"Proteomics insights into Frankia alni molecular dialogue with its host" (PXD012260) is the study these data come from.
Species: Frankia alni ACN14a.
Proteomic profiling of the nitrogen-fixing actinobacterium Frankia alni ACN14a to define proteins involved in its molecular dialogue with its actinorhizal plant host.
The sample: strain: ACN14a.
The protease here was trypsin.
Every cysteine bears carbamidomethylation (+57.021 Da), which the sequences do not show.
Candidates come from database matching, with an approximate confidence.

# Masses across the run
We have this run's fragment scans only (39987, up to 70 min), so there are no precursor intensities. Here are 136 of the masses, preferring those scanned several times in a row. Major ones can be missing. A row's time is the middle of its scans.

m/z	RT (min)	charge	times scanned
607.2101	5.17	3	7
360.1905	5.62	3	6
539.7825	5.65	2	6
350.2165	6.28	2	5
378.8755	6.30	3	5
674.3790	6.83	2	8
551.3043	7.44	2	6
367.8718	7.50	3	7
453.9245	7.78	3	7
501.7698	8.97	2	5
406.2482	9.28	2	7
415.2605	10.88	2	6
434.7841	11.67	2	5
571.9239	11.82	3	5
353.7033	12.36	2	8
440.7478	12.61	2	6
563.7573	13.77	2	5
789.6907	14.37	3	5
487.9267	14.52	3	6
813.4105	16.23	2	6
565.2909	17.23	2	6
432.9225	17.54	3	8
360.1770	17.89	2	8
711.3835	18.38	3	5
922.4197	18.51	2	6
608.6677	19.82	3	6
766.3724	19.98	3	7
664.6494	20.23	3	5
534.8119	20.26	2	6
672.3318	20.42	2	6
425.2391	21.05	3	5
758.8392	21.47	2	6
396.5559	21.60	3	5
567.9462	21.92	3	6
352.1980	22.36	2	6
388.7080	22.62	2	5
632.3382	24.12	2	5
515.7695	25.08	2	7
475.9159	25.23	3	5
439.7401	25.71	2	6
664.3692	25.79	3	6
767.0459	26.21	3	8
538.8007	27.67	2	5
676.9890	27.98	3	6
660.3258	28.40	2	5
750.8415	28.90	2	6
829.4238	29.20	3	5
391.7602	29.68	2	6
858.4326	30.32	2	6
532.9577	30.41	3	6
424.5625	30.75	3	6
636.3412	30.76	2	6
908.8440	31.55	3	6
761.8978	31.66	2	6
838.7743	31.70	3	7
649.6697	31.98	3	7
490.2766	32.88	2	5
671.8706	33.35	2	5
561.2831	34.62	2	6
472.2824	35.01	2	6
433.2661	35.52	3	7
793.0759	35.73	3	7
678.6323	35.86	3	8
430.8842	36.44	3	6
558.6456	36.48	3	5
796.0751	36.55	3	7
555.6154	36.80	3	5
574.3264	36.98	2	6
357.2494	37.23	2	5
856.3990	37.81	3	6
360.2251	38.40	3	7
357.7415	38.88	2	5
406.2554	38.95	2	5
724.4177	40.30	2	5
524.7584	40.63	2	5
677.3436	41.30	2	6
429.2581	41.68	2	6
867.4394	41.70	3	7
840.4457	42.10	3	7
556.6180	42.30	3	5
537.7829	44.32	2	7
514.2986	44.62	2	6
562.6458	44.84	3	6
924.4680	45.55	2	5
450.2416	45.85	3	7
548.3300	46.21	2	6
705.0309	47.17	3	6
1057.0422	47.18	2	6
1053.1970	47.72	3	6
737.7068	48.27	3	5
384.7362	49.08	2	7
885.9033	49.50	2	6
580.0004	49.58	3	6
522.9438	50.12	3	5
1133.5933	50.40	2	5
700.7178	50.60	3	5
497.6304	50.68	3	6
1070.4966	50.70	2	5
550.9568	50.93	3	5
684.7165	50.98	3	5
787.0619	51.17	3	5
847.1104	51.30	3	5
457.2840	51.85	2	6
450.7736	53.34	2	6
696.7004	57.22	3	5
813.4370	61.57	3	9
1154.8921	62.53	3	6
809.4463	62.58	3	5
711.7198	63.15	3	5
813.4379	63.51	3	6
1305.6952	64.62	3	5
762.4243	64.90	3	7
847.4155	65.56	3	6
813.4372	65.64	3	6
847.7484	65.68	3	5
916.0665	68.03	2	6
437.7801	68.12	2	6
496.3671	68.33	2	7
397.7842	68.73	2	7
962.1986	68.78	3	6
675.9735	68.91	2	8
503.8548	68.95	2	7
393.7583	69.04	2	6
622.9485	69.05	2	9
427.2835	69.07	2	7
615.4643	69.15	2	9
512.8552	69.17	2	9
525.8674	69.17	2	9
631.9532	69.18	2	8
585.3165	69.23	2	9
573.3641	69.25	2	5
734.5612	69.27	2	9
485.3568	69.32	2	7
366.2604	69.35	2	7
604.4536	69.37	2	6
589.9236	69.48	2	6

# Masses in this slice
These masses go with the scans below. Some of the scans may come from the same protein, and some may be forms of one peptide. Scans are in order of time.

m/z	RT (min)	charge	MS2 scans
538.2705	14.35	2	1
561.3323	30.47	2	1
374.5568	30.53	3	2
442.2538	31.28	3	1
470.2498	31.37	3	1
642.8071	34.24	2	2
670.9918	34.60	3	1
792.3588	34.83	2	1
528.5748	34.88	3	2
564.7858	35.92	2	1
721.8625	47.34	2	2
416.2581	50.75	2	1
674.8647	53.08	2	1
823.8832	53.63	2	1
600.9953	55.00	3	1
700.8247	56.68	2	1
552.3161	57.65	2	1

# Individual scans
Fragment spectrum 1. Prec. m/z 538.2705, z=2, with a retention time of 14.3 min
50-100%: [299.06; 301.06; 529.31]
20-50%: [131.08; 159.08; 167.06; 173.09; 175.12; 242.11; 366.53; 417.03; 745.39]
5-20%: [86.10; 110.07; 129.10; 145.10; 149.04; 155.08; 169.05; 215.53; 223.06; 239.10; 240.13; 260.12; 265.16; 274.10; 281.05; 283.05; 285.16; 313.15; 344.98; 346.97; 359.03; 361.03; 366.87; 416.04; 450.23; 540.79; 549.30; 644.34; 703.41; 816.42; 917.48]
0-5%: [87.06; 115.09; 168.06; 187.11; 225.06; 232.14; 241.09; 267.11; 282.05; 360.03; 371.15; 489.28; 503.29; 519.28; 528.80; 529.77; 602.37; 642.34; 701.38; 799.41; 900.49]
Peaks accounted for:
175.12	y1 +R
529.31	y5
265.16	y5++
644.34	y6 +D
745.39	y7 +T
816.42	y8 +A
917.48	y9 +T
159.08	b2 +SA
260.12	b3 +T
450.23	y9-H2O++
242.11	b3-H2O
313.15	b4-H2O
131.08	a2
Sequences that fit: {"SATATDPAVSR": "very strong"}

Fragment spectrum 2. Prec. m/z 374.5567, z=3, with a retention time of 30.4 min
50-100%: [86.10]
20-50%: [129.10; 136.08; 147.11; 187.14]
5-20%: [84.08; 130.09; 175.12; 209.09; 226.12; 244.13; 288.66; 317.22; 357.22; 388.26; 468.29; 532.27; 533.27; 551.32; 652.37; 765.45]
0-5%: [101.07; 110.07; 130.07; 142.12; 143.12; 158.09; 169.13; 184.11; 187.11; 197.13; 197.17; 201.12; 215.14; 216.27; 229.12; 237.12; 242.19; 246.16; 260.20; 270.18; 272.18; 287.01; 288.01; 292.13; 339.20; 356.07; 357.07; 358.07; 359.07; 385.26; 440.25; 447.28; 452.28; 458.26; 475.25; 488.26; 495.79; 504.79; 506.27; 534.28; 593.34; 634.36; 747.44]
Peaks accounted for:
147.11	y1 +K
260.20	y2 +L
317.22	y3 +G
388.26	y4 +A
551.32	y5 +Y
652.37	y6 +T
765.45	y7 +L
447.28	y8++ +K
504.79	y9++ +D
229.12	b2 +ID
357.22	b3 +K
129.10	y1-H2O
130.09	y1-NH3
242.19	y2-H2O
634.36	y6-H2O
747.44	y7-H2O
495.79	y9-H2O++
339.20	b3-H2O
452.28	b4-H2O
201.12	a2
187.14	int(LT-CO)
197.13	int(LT-H2O)
215.14	int(LT)
244.13	int(DK)
292.13	int(YAG)
458.26	int(DKLT)
84.08	Imm-K-NH3
86.10	Imm-L/I
136.08	Imm-Y
Sequences that fit: {"IDKLTYAGLK": "very strong"}

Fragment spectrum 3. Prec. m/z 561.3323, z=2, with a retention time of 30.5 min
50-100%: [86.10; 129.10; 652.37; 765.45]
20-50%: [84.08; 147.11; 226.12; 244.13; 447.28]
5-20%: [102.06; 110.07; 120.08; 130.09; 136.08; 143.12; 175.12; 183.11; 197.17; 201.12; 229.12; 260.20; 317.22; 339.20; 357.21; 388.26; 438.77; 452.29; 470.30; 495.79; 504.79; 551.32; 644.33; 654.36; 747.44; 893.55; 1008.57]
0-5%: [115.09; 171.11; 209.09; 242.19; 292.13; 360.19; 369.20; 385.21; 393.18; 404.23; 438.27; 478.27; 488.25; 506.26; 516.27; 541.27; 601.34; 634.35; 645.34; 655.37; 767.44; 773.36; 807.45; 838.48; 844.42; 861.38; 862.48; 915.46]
Same neutral mass as scan 2, in a different charge state and at about the same time. Shared peaks include scan 2's y2, y3, y4, y5, y6, y7, y8++ and y9++.
Peaks accounted for:
147.11	y1 +K
260.20	y2 +L
317.22	y3 +G
388.26	y4 +A
551.32	y5 +Y
652.37	y6 +T
765.45	y7 +L
893.55	y8 +K
447.28	y8++
1008.57	y9 +D
504.79	y9++
229.12	b2 +ID
357.21	b3 +K
470.30	b4 +L
129.10	y1-H2O
130.09	y1-NH3
242.19	y2-H2O
634.35	y6-H2O
747.44	y7-H2O
438.27	y8-H2O++
438.77	y8-NH3++
495.79	y9-H2O++
339.20	b3-H2O
452.29	b4-H2O
201.12	a2
143.12	int(GL-CO)
171.11	int(GL)
244.13	int(DK)
292.13	int(YAG)
393.18	int(TYAG)
84.08	Imm-K-NH3
86.10	Imm-L/I
136.08	Imm-Y
Sequences that fit: {"IDKLTYAGLK": "very strong"}
Probable co-eluting peptide: TGRPEIIAAEGAFHGR/3 at m/z 561.30, with y1 175.12, y3 369.20, y4 516.27, b5 541.27, y6 644.33, b6 654.36, b7 767.44, y7 773.36, b8 838.48

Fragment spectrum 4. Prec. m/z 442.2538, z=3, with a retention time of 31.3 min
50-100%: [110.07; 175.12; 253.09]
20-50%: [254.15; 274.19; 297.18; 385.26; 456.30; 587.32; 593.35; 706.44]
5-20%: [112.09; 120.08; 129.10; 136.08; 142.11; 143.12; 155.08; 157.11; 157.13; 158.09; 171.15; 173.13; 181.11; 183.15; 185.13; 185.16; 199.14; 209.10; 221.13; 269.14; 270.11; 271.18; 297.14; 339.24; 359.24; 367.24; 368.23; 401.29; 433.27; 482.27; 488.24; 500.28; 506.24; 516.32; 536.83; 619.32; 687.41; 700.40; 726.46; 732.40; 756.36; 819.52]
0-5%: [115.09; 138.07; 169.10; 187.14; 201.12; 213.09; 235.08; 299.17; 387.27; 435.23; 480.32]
Peaks accounted for:
175.12	y1 +R
385.26	y3 +PL
456.30	y4 +A
593.35	y5 +H
297.18	y5++
706.44	y6 +L
819.52	y7 +L
536.83	y10++ +PGV
253.09	b2 +HD
506.24	b5 +PGV
619.32	b6 +L
732.40	b7 +L
435.23	b8++ +H
157.11	y1-H2O
158.09	y1-NH3
271.18	y2-NH3
368.23	y3-NH3
235.08	b2-H2O
155.08	int(PG)
169.10	int(AP)
181.11	int(HA-CO)
209.10	int(HA)
213.09	int(DP)
254.15	int(PGV)
270.11	int(DPG)
367.24	int(PGVL)
480.32	int(PGVLL)
110.07	Imm-H
112.09	Imm-R-NH3
Sequences that fit: {"HDPGVLLHAPLR": "very strong"}
Probable co-eluting peptide: RPIDLLR/2 at m/z 441.78, with y3 401.29, b4 482.27, y4 516.32, y6 726.46

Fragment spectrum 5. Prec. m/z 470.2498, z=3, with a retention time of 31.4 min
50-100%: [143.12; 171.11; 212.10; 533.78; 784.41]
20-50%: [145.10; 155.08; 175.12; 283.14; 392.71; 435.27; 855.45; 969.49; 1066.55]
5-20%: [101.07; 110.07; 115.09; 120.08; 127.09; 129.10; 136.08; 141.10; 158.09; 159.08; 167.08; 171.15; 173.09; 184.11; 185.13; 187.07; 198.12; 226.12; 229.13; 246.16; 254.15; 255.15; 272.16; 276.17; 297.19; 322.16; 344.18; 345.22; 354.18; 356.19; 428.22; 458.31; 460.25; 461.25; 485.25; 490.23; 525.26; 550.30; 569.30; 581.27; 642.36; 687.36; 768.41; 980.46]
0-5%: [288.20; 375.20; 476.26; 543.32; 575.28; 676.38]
Peaks accounted for:
175.12	y1 +R
288.20	y2 +L
435.27	y3 +F
550.30	y4 +D
687.36	y5 +H
344.18	y5++
784.41	y6 +P
392.71	y6++
855.45	y7 +A
428.22	y7++
969.49	y8 +N
485.25	y8++
1066.55	y9 +P
533.78	y9++
569.30	y10++ +A
171.11	b2 +VA
272.16	b3 +T
158.09	y1-NH3
525.26	y9-NH3++
254.15	b3-H2O
143.12	a2
145.10	int(AT-CO)
155.08	int(AT-H2O)
173.09	int(AT)
184.11	int(PN-CO)
212.10	int(PN)
283.14	int(APN)
354.18	int(APNA)
110.07	Imm-H
120.08	Imm-F
Sequences that fit: {"VATAPNAPHDFLR": "very strong"}

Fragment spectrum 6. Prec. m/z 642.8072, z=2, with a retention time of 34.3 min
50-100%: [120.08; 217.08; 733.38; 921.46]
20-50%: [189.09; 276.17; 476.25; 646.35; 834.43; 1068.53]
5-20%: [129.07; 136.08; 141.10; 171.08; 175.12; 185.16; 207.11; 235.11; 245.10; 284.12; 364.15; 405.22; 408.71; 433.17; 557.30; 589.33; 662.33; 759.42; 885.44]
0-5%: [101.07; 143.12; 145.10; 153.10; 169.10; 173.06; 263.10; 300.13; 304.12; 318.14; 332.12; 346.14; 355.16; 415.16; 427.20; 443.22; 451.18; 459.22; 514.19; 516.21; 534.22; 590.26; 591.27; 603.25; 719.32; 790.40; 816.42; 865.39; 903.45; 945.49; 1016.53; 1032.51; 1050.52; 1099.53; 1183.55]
Peaks accounted for:
175.12	y1 +R
276.17	y2 +T
476.25	y4 +AE
589.33	y5 +L
646.35	y6 +G
733.38	y7 +S
834.43	y8 +T
921.46	y9 +S
1068.53	y10 +F
1183.55	y11 +D
217.08	b2 +TD
364.15	b3 +F
451.18	b4 +S
459.22	y4-NH3
816.42	y8-H2O
408.71	y8-H2O++
903.45	y9-H2O
1050.52	y10-H2O
346.14	b3-H2O
433.17	b4-H2O
534.22	b5-H2O
189.09	a2
207.11	int(FS-CO)
235.11	int(FS)
263.10	int(DF)
120.08	Imm-F
Sequences that fit: {"TDFSTSGLAETR": "very strong"}

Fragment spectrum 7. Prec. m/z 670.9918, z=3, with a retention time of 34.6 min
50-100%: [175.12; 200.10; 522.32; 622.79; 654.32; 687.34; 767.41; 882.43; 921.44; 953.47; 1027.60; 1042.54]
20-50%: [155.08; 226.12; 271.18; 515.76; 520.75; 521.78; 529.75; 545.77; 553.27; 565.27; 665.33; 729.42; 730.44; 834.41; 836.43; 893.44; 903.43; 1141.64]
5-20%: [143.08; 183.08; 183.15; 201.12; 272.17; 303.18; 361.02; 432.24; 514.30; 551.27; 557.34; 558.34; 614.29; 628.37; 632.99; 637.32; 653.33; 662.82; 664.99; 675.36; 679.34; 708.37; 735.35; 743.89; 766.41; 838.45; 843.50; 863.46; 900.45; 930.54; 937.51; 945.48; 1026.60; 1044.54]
Peaks accounted for:
175.12	y1 +R
553.27	y5
654.32	y6 +T
767.41	y7 +L
882.43	y8 +D
953.47	y9 +A
545.77	y10++ +H
662.82	y12++ +FS
687.34	b7
834.41	b8 +F
921.44	b9 +S
529.75	b10++ +H
565.27	b11++ +A
622.79	b12++ +D
679.34	b13++ +L
903.43	b9-H2O
520.75	b10-H2O++
664.99	p-H2O+++
665.33	p-NH3+++
Sequences that fit: {"SALRGSDFSHADLTGSSFR": "very strong"}

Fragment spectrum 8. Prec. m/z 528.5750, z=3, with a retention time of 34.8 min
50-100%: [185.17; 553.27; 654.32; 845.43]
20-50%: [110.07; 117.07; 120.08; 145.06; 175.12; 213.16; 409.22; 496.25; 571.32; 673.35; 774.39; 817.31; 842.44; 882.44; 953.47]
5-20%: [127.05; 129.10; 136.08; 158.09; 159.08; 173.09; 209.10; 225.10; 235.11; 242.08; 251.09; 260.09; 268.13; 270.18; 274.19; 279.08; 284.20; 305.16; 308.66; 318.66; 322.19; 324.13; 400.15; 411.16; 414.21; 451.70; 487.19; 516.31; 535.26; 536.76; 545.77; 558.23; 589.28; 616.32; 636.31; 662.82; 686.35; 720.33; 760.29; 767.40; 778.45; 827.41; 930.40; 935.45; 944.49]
Compared with scan 7, this peptide measures about 427.25 Da lighter. The peaks in common include that scan's y1, y5, y6, y7, y8, y9, y10++ and y12++. Moved by the same mass: that scan's b7 to 260.09 (b3 here).
Peaks accounted for:
175.12	y1 +R
322.19	y2 +F
409.22	y3 +S
496.25	y4 +S
553.27	y5 +G
654.32	y6 +T
767.40	y7 +L
882.44	y8 +D
953.47	y9 +A
545.77	y10++ +H
589.28	y11++ +S
662.82	y12++ +F
720.33	y13++ +D
145.06	b2 +GS
260.09	b3 +D
817.31	b8
930.40	b9 +L
158.09	y1-NH3
305.16	y2-NH3
535.26	y5-H2O
268.13	y5-H2O++
636.31	y6-H2O
318.66	y6-H2O++
935.45	y9-H2O
536.76	y10-H2O++
127.05	b2-H2O
242.08	b3-H2O
400.15	b8-H2O++
117.07	a2
159.08	int(TG)
209.10	int(HA)
225.10	int(SH)
235.11	int(FS)
324.13	int(HAD)
411.16	int(SHAD)
487.19	int(DFSH)
110.07	Imm-H
120.08	Imm-F
Sequences that fit: {"GSDFSHADLTGSSFR": "very strong"}
Probable co-eluting peptide: LVATGPSWAR/2 at m/z 529.29, with b2 213.16, b3 284.20, y5 616.32, y7 774.39, y8 845.43, y9 944.49

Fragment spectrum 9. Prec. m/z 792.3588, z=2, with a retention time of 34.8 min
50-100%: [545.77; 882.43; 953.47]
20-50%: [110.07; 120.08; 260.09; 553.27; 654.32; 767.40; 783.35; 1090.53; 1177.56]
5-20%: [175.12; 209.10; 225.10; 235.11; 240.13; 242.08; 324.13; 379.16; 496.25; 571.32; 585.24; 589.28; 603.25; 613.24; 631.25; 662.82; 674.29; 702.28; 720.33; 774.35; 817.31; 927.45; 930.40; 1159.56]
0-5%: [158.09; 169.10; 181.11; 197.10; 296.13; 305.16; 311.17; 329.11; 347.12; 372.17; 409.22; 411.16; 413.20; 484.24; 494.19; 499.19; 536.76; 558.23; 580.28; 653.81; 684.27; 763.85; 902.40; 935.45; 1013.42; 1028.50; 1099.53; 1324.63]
Same neutral mass as scan 8, in a different charge state and at about the same time. Recurring here: scan 8's y6, y7, y8, y9, y10++, y11++, y12++ and y13++.
Peaks accounted for:
175.12	y1 +R
409.22	y3 +SF
496.25	y4 +S
553.27	y5 +G
654.32	y6 +T
767.40	y7 +L
882.43	y8 +D
953.47	y9 +A
1090.53	y10 +H
545.77	y10++
1177.56	y11 +S
589.28	y11++
1324.63	y12 +F
662.82	y12++
720.33	y13++ +D
763.85	y14++ +S
260.09	b3 +GSD
494.19	b5 +FS
631.25	b6 +H
702.28	b7 +A
817.31	b8 +D
930.40	b9 +L
158.09	y1-NH3
305.16	y2-NH3
935.45	y9-H2O
536.76	y10-H2O++
1159.56	y11-H2O
580.28	y11-H2O++
653.81	y12-H2O++
242.08	b3-H2O
613.24	b6-H2O
684.27	b7-H2O
603.25	a6
674.29	a7
902.40	a9
783.35	p-H2O++
181.11	int(HA-CO)
197.10	int(SH-CO)
209.10	int(HA)
225.10	int(SH)
235.11	int(FS)
296.13	int(SHA)
372.17	int(FSH)
379.16	int(GSSF)
411.16	int(SHAD)
110.07	Imm-H
120.08	Imm-F
Sequences that fit: {"GSDFSHADLTGSSFR": "very strong"}

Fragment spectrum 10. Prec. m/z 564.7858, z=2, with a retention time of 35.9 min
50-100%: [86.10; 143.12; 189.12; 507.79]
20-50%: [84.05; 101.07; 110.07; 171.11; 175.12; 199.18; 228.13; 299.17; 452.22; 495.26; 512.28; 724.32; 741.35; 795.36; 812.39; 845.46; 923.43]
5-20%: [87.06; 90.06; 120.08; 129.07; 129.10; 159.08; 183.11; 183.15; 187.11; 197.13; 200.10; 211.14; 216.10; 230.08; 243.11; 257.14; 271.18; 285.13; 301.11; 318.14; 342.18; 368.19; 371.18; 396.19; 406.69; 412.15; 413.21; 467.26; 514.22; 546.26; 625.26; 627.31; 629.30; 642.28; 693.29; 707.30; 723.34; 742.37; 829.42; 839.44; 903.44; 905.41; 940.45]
Peaks accounted for:
90.06	y1 +A
189.12	y2 +V
171.11	b2 +GL
228.13	b3 +G
299.17	b4 +A
413.21	b5 +N
512.28	b6 +V
627.31	b7 +D
741.35	b8 +N
812.39	b9 +A
940.45	b10 +Q
396.19	b5-NH3
495.26	b6-NH3
723.34	b8-H2O
724.32	b8-NH3
795.36	b9-NH3
923.43	b10-NH3
143.12	a2
271.18	a4
129.07	int(GA)
200.10	int(AQ)
230.08	int(DN)
243.11	int(GAN)
301.11	int(DNA)
342.18	int(GANV)
84.05	Imm-Q-NH3
86.10	Imm-L/I
87.06	Imm-N
101.07	Imm-Q
Sequences that fit: {"GLGANVDNAQVA": "very strong"}

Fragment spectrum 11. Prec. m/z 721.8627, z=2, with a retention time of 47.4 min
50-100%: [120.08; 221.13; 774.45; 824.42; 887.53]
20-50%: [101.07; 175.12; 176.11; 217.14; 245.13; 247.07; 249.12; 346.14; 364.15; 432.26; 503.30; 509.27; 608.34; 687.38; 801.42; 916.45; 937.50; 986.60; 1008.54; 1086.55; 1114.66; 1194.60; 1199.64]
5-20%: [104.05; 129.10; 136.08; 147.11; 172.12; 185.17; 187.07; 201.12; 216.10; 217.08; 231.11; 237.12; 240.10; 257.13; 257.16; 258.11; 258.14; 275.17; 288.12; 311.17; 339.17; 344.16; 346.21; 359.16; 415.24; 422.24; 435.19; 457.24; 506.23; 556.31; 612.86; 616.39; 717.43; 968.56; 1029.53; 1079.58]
Peaks accounted for:
147.11	y1 +K
275.17	y2 +Q
422.24	y3 +F
509.27	y4 +S
608.34	y5 +V
824.42	y7 +TD
937.50	y8 +L
1008.54	y9 +A
1079.58	y10 +A
1194.60	y11 +D
249.12	b2 +FT
364.15	b3 +D
435.19	b4 +A
506.23	b5 +A
129.10	y1-H2O
257.16	y2-H2O
258.14	y2-NH3
231.11	b2-H2O
346.14	b3-H2O
916.45	b9-H2O
221.13	a2
258.11	int(DAA)
288.12	int(TDA)
359.16	int(TDAA)
101.07	Imm-Q
120.08	Imm-F
Sequences that fit: {"FTDAALTDVSFQK": "very strong"}
Probable co-eluting peptide: MILGLDNPSAGTVR/2 at m/z 722.38, with y1 175.12, b2 245.13, b4 415.24, y4 432.26, y5 503.30, y7 687.38, y8 801.42, y10 1029.53, y11 1086.55, y12 1199.64

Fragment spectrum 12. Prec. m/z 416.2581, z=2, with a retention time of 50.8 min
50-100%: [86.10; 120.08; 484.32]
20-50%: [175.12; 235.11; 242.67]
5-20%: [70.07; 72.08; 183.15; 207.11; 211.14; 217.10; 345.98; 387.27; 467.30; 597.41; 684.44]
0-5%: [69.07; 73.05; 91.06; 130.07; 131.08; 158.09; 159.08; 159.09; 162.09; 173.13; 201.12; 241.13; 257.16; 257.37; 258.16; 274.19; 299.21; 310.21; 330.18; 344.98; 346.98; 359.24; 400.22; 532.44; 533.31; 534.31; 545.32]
Peaks accounted for:
175.12	y1 +R
274.19	y2 +V
387.27	y3 +L
484.32	y4 +P
242.67	y4++
597.41	y5 +I
299.21	y5++
684.44	y6 +S
235.11	b2 +FS
158.09	y1-NH3
257.16	y2-NH3
467.30	y4-NH3
217.10	b2-H2O
330.18	b3-H2O
207.11	a2
173.13	int(SI-CO)
183.15	int(IP-CO)
201.12	int(SI)
211.14	int(IP)
310.21	int(PLV)
70.07	Imm-P
72.08	Imm-V
86.10	Imm-L/I
120.08	Imm-F
Sequences that fit: {"FSIPLVR": "very strong"}

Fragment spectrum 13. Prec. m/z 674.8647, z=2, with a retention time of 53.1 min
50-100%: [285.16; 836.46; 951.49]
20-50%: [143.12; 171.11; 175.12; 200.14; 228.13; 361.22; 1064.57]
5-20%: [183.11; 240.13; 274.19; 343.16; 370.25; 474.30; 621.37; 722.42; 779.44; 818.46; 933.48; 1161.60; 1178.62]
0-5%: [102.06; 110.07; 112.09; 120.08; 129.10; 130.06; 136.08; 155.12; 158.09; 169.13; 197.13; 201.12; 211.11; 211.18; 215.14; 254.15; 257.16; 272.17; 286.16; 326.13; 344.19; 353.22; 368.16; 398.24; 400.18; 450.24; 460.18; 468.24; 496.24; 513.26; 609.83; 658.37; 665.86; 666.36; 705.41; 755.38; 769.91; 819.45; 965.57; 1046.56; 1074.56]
Peaks accounted for:
175.12	y1 +R
274.19	y2 +V
361.22	y3 +S
474.30	y4 +I
621.37	y5 +F
722.42	y6 +T
779.44	y7 +G
836.46	y8 +G
951.49	y9 +D
1064.57	y10 +L
1178.62	y11 +N
171.11	b2 +GL
285.16	b3 +N
398.24	b4 +L
158.09	y1-NH3
344.19	y3-NH3
818.46	y8-H2O
933.48	y9-H2O
1046.56	y10-H2O
1161.60	y11-NH3
496.24	b5-NH3
143.12	a2
257.16	a3
370.25	a4
665.86	p-H2O++
183.11	int(IS-H2O)
200.14	int(LN-CO)
201.12	int(IS)
228.13	int(LN)
343.16	int(NLD)
400.18	int(NLDG)
112.09	Imm-R-NH3
120.08	Imm-F
666.36	p-H2O++ isotope
Sequences that fit: {"GLNLDGGTFISVR": "very strong"}

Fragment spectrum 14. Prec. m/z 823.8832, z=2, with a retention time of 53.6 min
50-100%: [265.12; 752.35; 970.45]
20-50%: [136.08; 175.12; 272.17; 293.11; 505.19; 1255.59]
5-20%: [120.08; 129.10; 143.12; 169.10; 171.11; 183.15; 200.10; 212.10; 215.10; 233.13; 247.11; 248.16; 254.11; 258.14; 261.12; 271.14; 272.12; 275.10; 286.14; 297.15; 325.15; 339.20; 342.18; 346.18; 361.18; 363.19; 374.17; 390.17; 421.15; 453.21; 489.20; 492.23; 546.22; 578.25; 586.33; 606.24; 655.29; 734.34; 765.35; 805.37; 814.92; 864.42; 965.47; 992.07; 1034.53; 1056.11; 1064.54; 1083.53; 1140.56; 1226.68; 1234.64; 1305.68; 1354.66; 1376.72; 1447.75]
Peaks accounted for:
248.16	y2 +TK
363.19	y3 +D
492.23	y4 +E
655.29	y5 +Y
752.35	y6 +P
970.45	y8 +FA
1083.53	y9 +I
1140.56	y10 +G
1255.59	y11 +D
1354.66	y12 +V
293.11	b2 +EY
129.10	y1-H2O
734.34	y6-H2O
805.37	y7-H2O
275.10	b2-H2O
374.17	b3-H2O
489.20	b4-H2O
546.22	b5-H2O
265.12	a2
143.12	int(GI-CO)
169.10	int(AP)
171.11	int(GI)
215.10	int(VD)
233.13	int(PY-CO)
261.12	int(PY)
272.12	int(VDG)
286.14	int(DGI)
390.17	int(PYE)
505.19	int(PYED)
606.24	int(PYEDT)
120.08	Imm-F
136.08	Imm-Y
Sequences that fit: {"EYVDGIFAPYEDTK": "very strong"}

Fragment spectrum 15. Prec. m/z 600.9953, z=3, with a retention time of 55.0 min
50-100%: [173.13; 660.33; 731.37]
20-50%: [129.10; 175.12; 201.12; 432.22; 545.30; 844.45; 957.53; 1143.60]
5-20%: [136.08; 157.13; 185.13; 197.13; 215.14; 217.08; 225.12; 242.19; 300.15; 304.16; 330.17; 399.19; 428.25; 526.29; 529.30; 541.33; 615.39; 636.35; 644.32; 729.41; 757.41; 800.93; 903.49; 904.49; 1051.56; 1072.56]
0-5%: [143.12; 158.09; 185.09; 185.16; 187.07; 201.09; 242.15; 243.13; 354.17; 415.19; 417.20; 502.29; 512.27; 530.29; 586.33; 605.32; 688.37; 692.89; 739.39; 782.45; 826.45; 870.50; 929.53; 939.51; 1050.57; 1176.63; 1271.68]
Peaks accounted for:
175.12	y1 +R
304.16	y2 +E
432.22	y3 +Q
545.30	y4 +L
660.33	y5 +D
731.37	y6 +A
1072.56	y9 +DLL
1143.60	y10 +A
636.35	y11++ +K
692.89	y12++ +L
757.41	y13++ +E
800.93	y14++ +S
201.12	b2 +SL
417.20	b4 +SE
729.41	b7 +LKA
844.45	b8 +D
957.53	b9 +L
158.09	y1-NH3
415.19	y3-NH3
399.19	b4-H2O
512.27	b5-H2O
939.51	b9-H2O
173.13	a2
929.53	a9
157.13	int(LA-CO)
185.13	int(LA)
187.07	int(AD)
215.14	int(EL-CO)
217.08	int(SE)
225.12	int(EL-H2O)
242.15	int(LQ)
242.19	int(LK)
243.13	int(EL)
300.15	int(ADL)
330.17	int(LSE)
428.25	int(LKAD)
Sequences that fit: {"SLSELKADLLADLQER": "very strong"}

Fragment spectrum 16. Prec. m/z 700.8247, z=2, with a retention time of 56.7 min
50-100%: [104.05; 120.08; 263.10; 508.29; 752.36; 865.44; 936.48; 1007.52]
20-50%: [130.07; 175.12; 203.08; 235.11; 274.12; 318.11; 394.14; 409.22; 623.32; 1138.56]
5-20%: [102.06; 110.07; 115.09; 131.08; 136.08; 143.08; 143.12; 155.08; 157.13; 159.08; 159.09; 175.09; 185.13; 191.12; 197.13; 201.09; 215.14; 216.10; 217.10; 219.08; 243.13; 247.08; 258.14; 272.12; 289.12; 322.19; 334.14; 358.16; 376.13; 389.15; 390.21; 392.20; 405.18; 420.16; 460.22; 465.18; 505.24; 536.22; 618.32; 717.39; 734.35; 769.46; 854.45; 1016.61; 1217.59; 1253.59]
Peaks accounted for:
175.12	y1 +R
322.19	y2 +F
409.22	y3 +S
508.29	y4 +V
623.32	y5 +D
752.36	y6 +E
865.44	y7 +L
936.48	y8 +A
1007.52	y9 +A
1138.56	y10 +M
1253.59	y11 +D
263.10	b2 +FD
394.14	b3 +M
465.18	b4 +A
536.22	b5 +A
392.20	y3-NH3
734.35	y6-H2O
376.13	b3-H2O
235.11	a2
115.09	int(AA-CO)
143.08	int(AA)
157.13	int(AL-CO)
175.09	int(MA-CO)
185.13	int(AL)
203.08	int(MA)
215.14	int(LE-CO)
219.08	int(DM-CO)
243.13	int(LE)
247.08	int(DM)
274.12	int(MAA)
318.11	int(DMA)
358.16	int(LED)
389.15	int(DMAA)
102.06	Imm-E
104.05	Imm-M
120.08	Imm-F
Sequences that fit: {"FDMAALEDVSFR": "strong"}

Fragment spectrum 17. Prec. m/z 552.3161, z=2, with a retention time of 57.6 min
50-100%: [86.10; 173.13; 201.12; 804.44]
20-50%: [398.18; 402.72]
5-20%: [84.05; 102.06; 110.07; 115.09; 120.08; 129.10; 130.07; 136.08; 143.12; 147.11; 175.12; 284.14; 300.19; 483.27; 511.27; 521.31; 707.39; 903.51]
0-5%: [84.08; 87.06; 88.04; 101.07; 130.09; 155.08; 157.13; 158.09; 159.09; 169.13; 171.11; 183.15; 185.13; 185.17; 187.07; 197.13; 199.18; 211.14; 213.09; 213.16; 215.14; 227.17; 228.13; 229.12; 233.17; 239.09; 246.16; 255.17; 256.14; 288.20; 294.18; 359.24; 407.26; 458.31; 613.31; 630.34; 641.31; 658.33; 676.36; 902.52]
Peaks accounted for:
147.11	y1 +K
294.18	y2 +F
407.26	y3 +L
521.31	y4 +N
707.39	y5 +W
804.44	y6 +P
402.72	y6++
903.51	y7 +V
201.12	b2 +SL
300.19	b3 +V
129.10	y1-H2O
130.09	y1-NH3
173.13	a2
169.13	int(VP-CO)
185.17	int(LV-CO)
197.13	int(VP)
213.16	int(LV)
228.13	int(NL)
256.14	int(PW-CO)
284.14	int(PW)
398.18	int(PWN)
511.27	int(PWNL)
658.33	int(PWNLF)
84.08	Imm-K-NH3
86.10	Imm-L/I
87.06	Imm-N
120.08	Imm-F
159.09	Imm-W
Sequences that fit: {"SLVPWNLFK": "very strong"}

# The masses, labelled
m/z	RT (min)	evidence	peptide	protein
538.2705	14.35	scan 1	SATATDPAVSR	ATP-dependent helicase (Q0RC72)
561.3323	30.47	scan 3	IDKLTYAGLK	Pentapeptide repeat-containing protein (Q0RMN1)
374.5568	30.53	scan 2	IDKLTYAGLK	Pentapeptide repeat-containing protein (Q0RMN1)
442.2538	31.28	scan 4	HDPGVLLHAPLR	DUF302 domain-containing protein (Q0RFV0)
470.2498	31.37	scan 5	VATAPNAPHDFLR	DUF302 domain-containing protein (Q0RFV0)
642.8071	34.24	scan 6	TDFSTSGLAETR	Pentapeptide repeat-containing protein (Q0RMN1)
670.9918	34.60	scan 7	SALRGSDFSHADLTGSSFR	Pentapeptide repeat-containing protein (Q0RMN1)
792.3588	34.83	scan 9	GSDFSHADLTGSSFR	Pentapeptide repeat-containing protein (Q0RMN1)
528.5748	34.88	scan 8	GSDFSHADLTGSSFR	Pentapeptide repeat-containing protein (Q0RMN1)
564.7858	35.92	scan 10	GLGANVDNAQVA	Pentapeptide repeat-containing protein (Q0RMN1)
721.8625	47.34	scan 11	FTDAALTDVSFQK	Pentapeptide repeat-containing protein (Q0RMN1)
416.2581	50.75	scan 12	FSIPLVR	ATP-dependent helicase (Q0RC72)
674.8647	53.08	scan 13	GLNLDGGTFISVR	Pentapeptide repeat-containing protein (Q0RMN1)
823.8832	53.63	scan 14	EYVDGIFAPYEDTK	Pentapeptide repeat-containing protein (Q0RMN1)
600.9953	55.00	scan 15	SLSELKADLLADLQER	Pentapeptide repeat-containing protein (Q0RMN1)
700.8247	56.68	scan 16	FDMAALEDVSFR	Pentapeptide repeat-containing protein (Q0RMN1)
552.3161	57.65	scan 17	SLVPWNLFK	ATP-dependent helicase (Q0RC72)

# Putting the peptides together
- Scans 1, 12 and 17: 3 peptides of ATP-dependent helicase (FRAAL6332, Q0RC72). These scans cover residues 173-179, 363-371 and 393-403 of its 938 residues.
- Scans 2, 3, 6, 7, 8, 9, 10, 11, 13, 14, 15 and 16: 10 peptides of Pentapeptide repeat-containing protein (FRAAL2569, Q0RMN1). These scans cover residues 7-36, 106-124, 161-185, 210-234 and 264-285 of its 285 residues.
- Scans 4 and 5: 2 peptides of DUF302 domain-containing protein (FRAAL5000, Q0RFV0). These scans cover residues 64-76 and 112-123 of its 189 residues.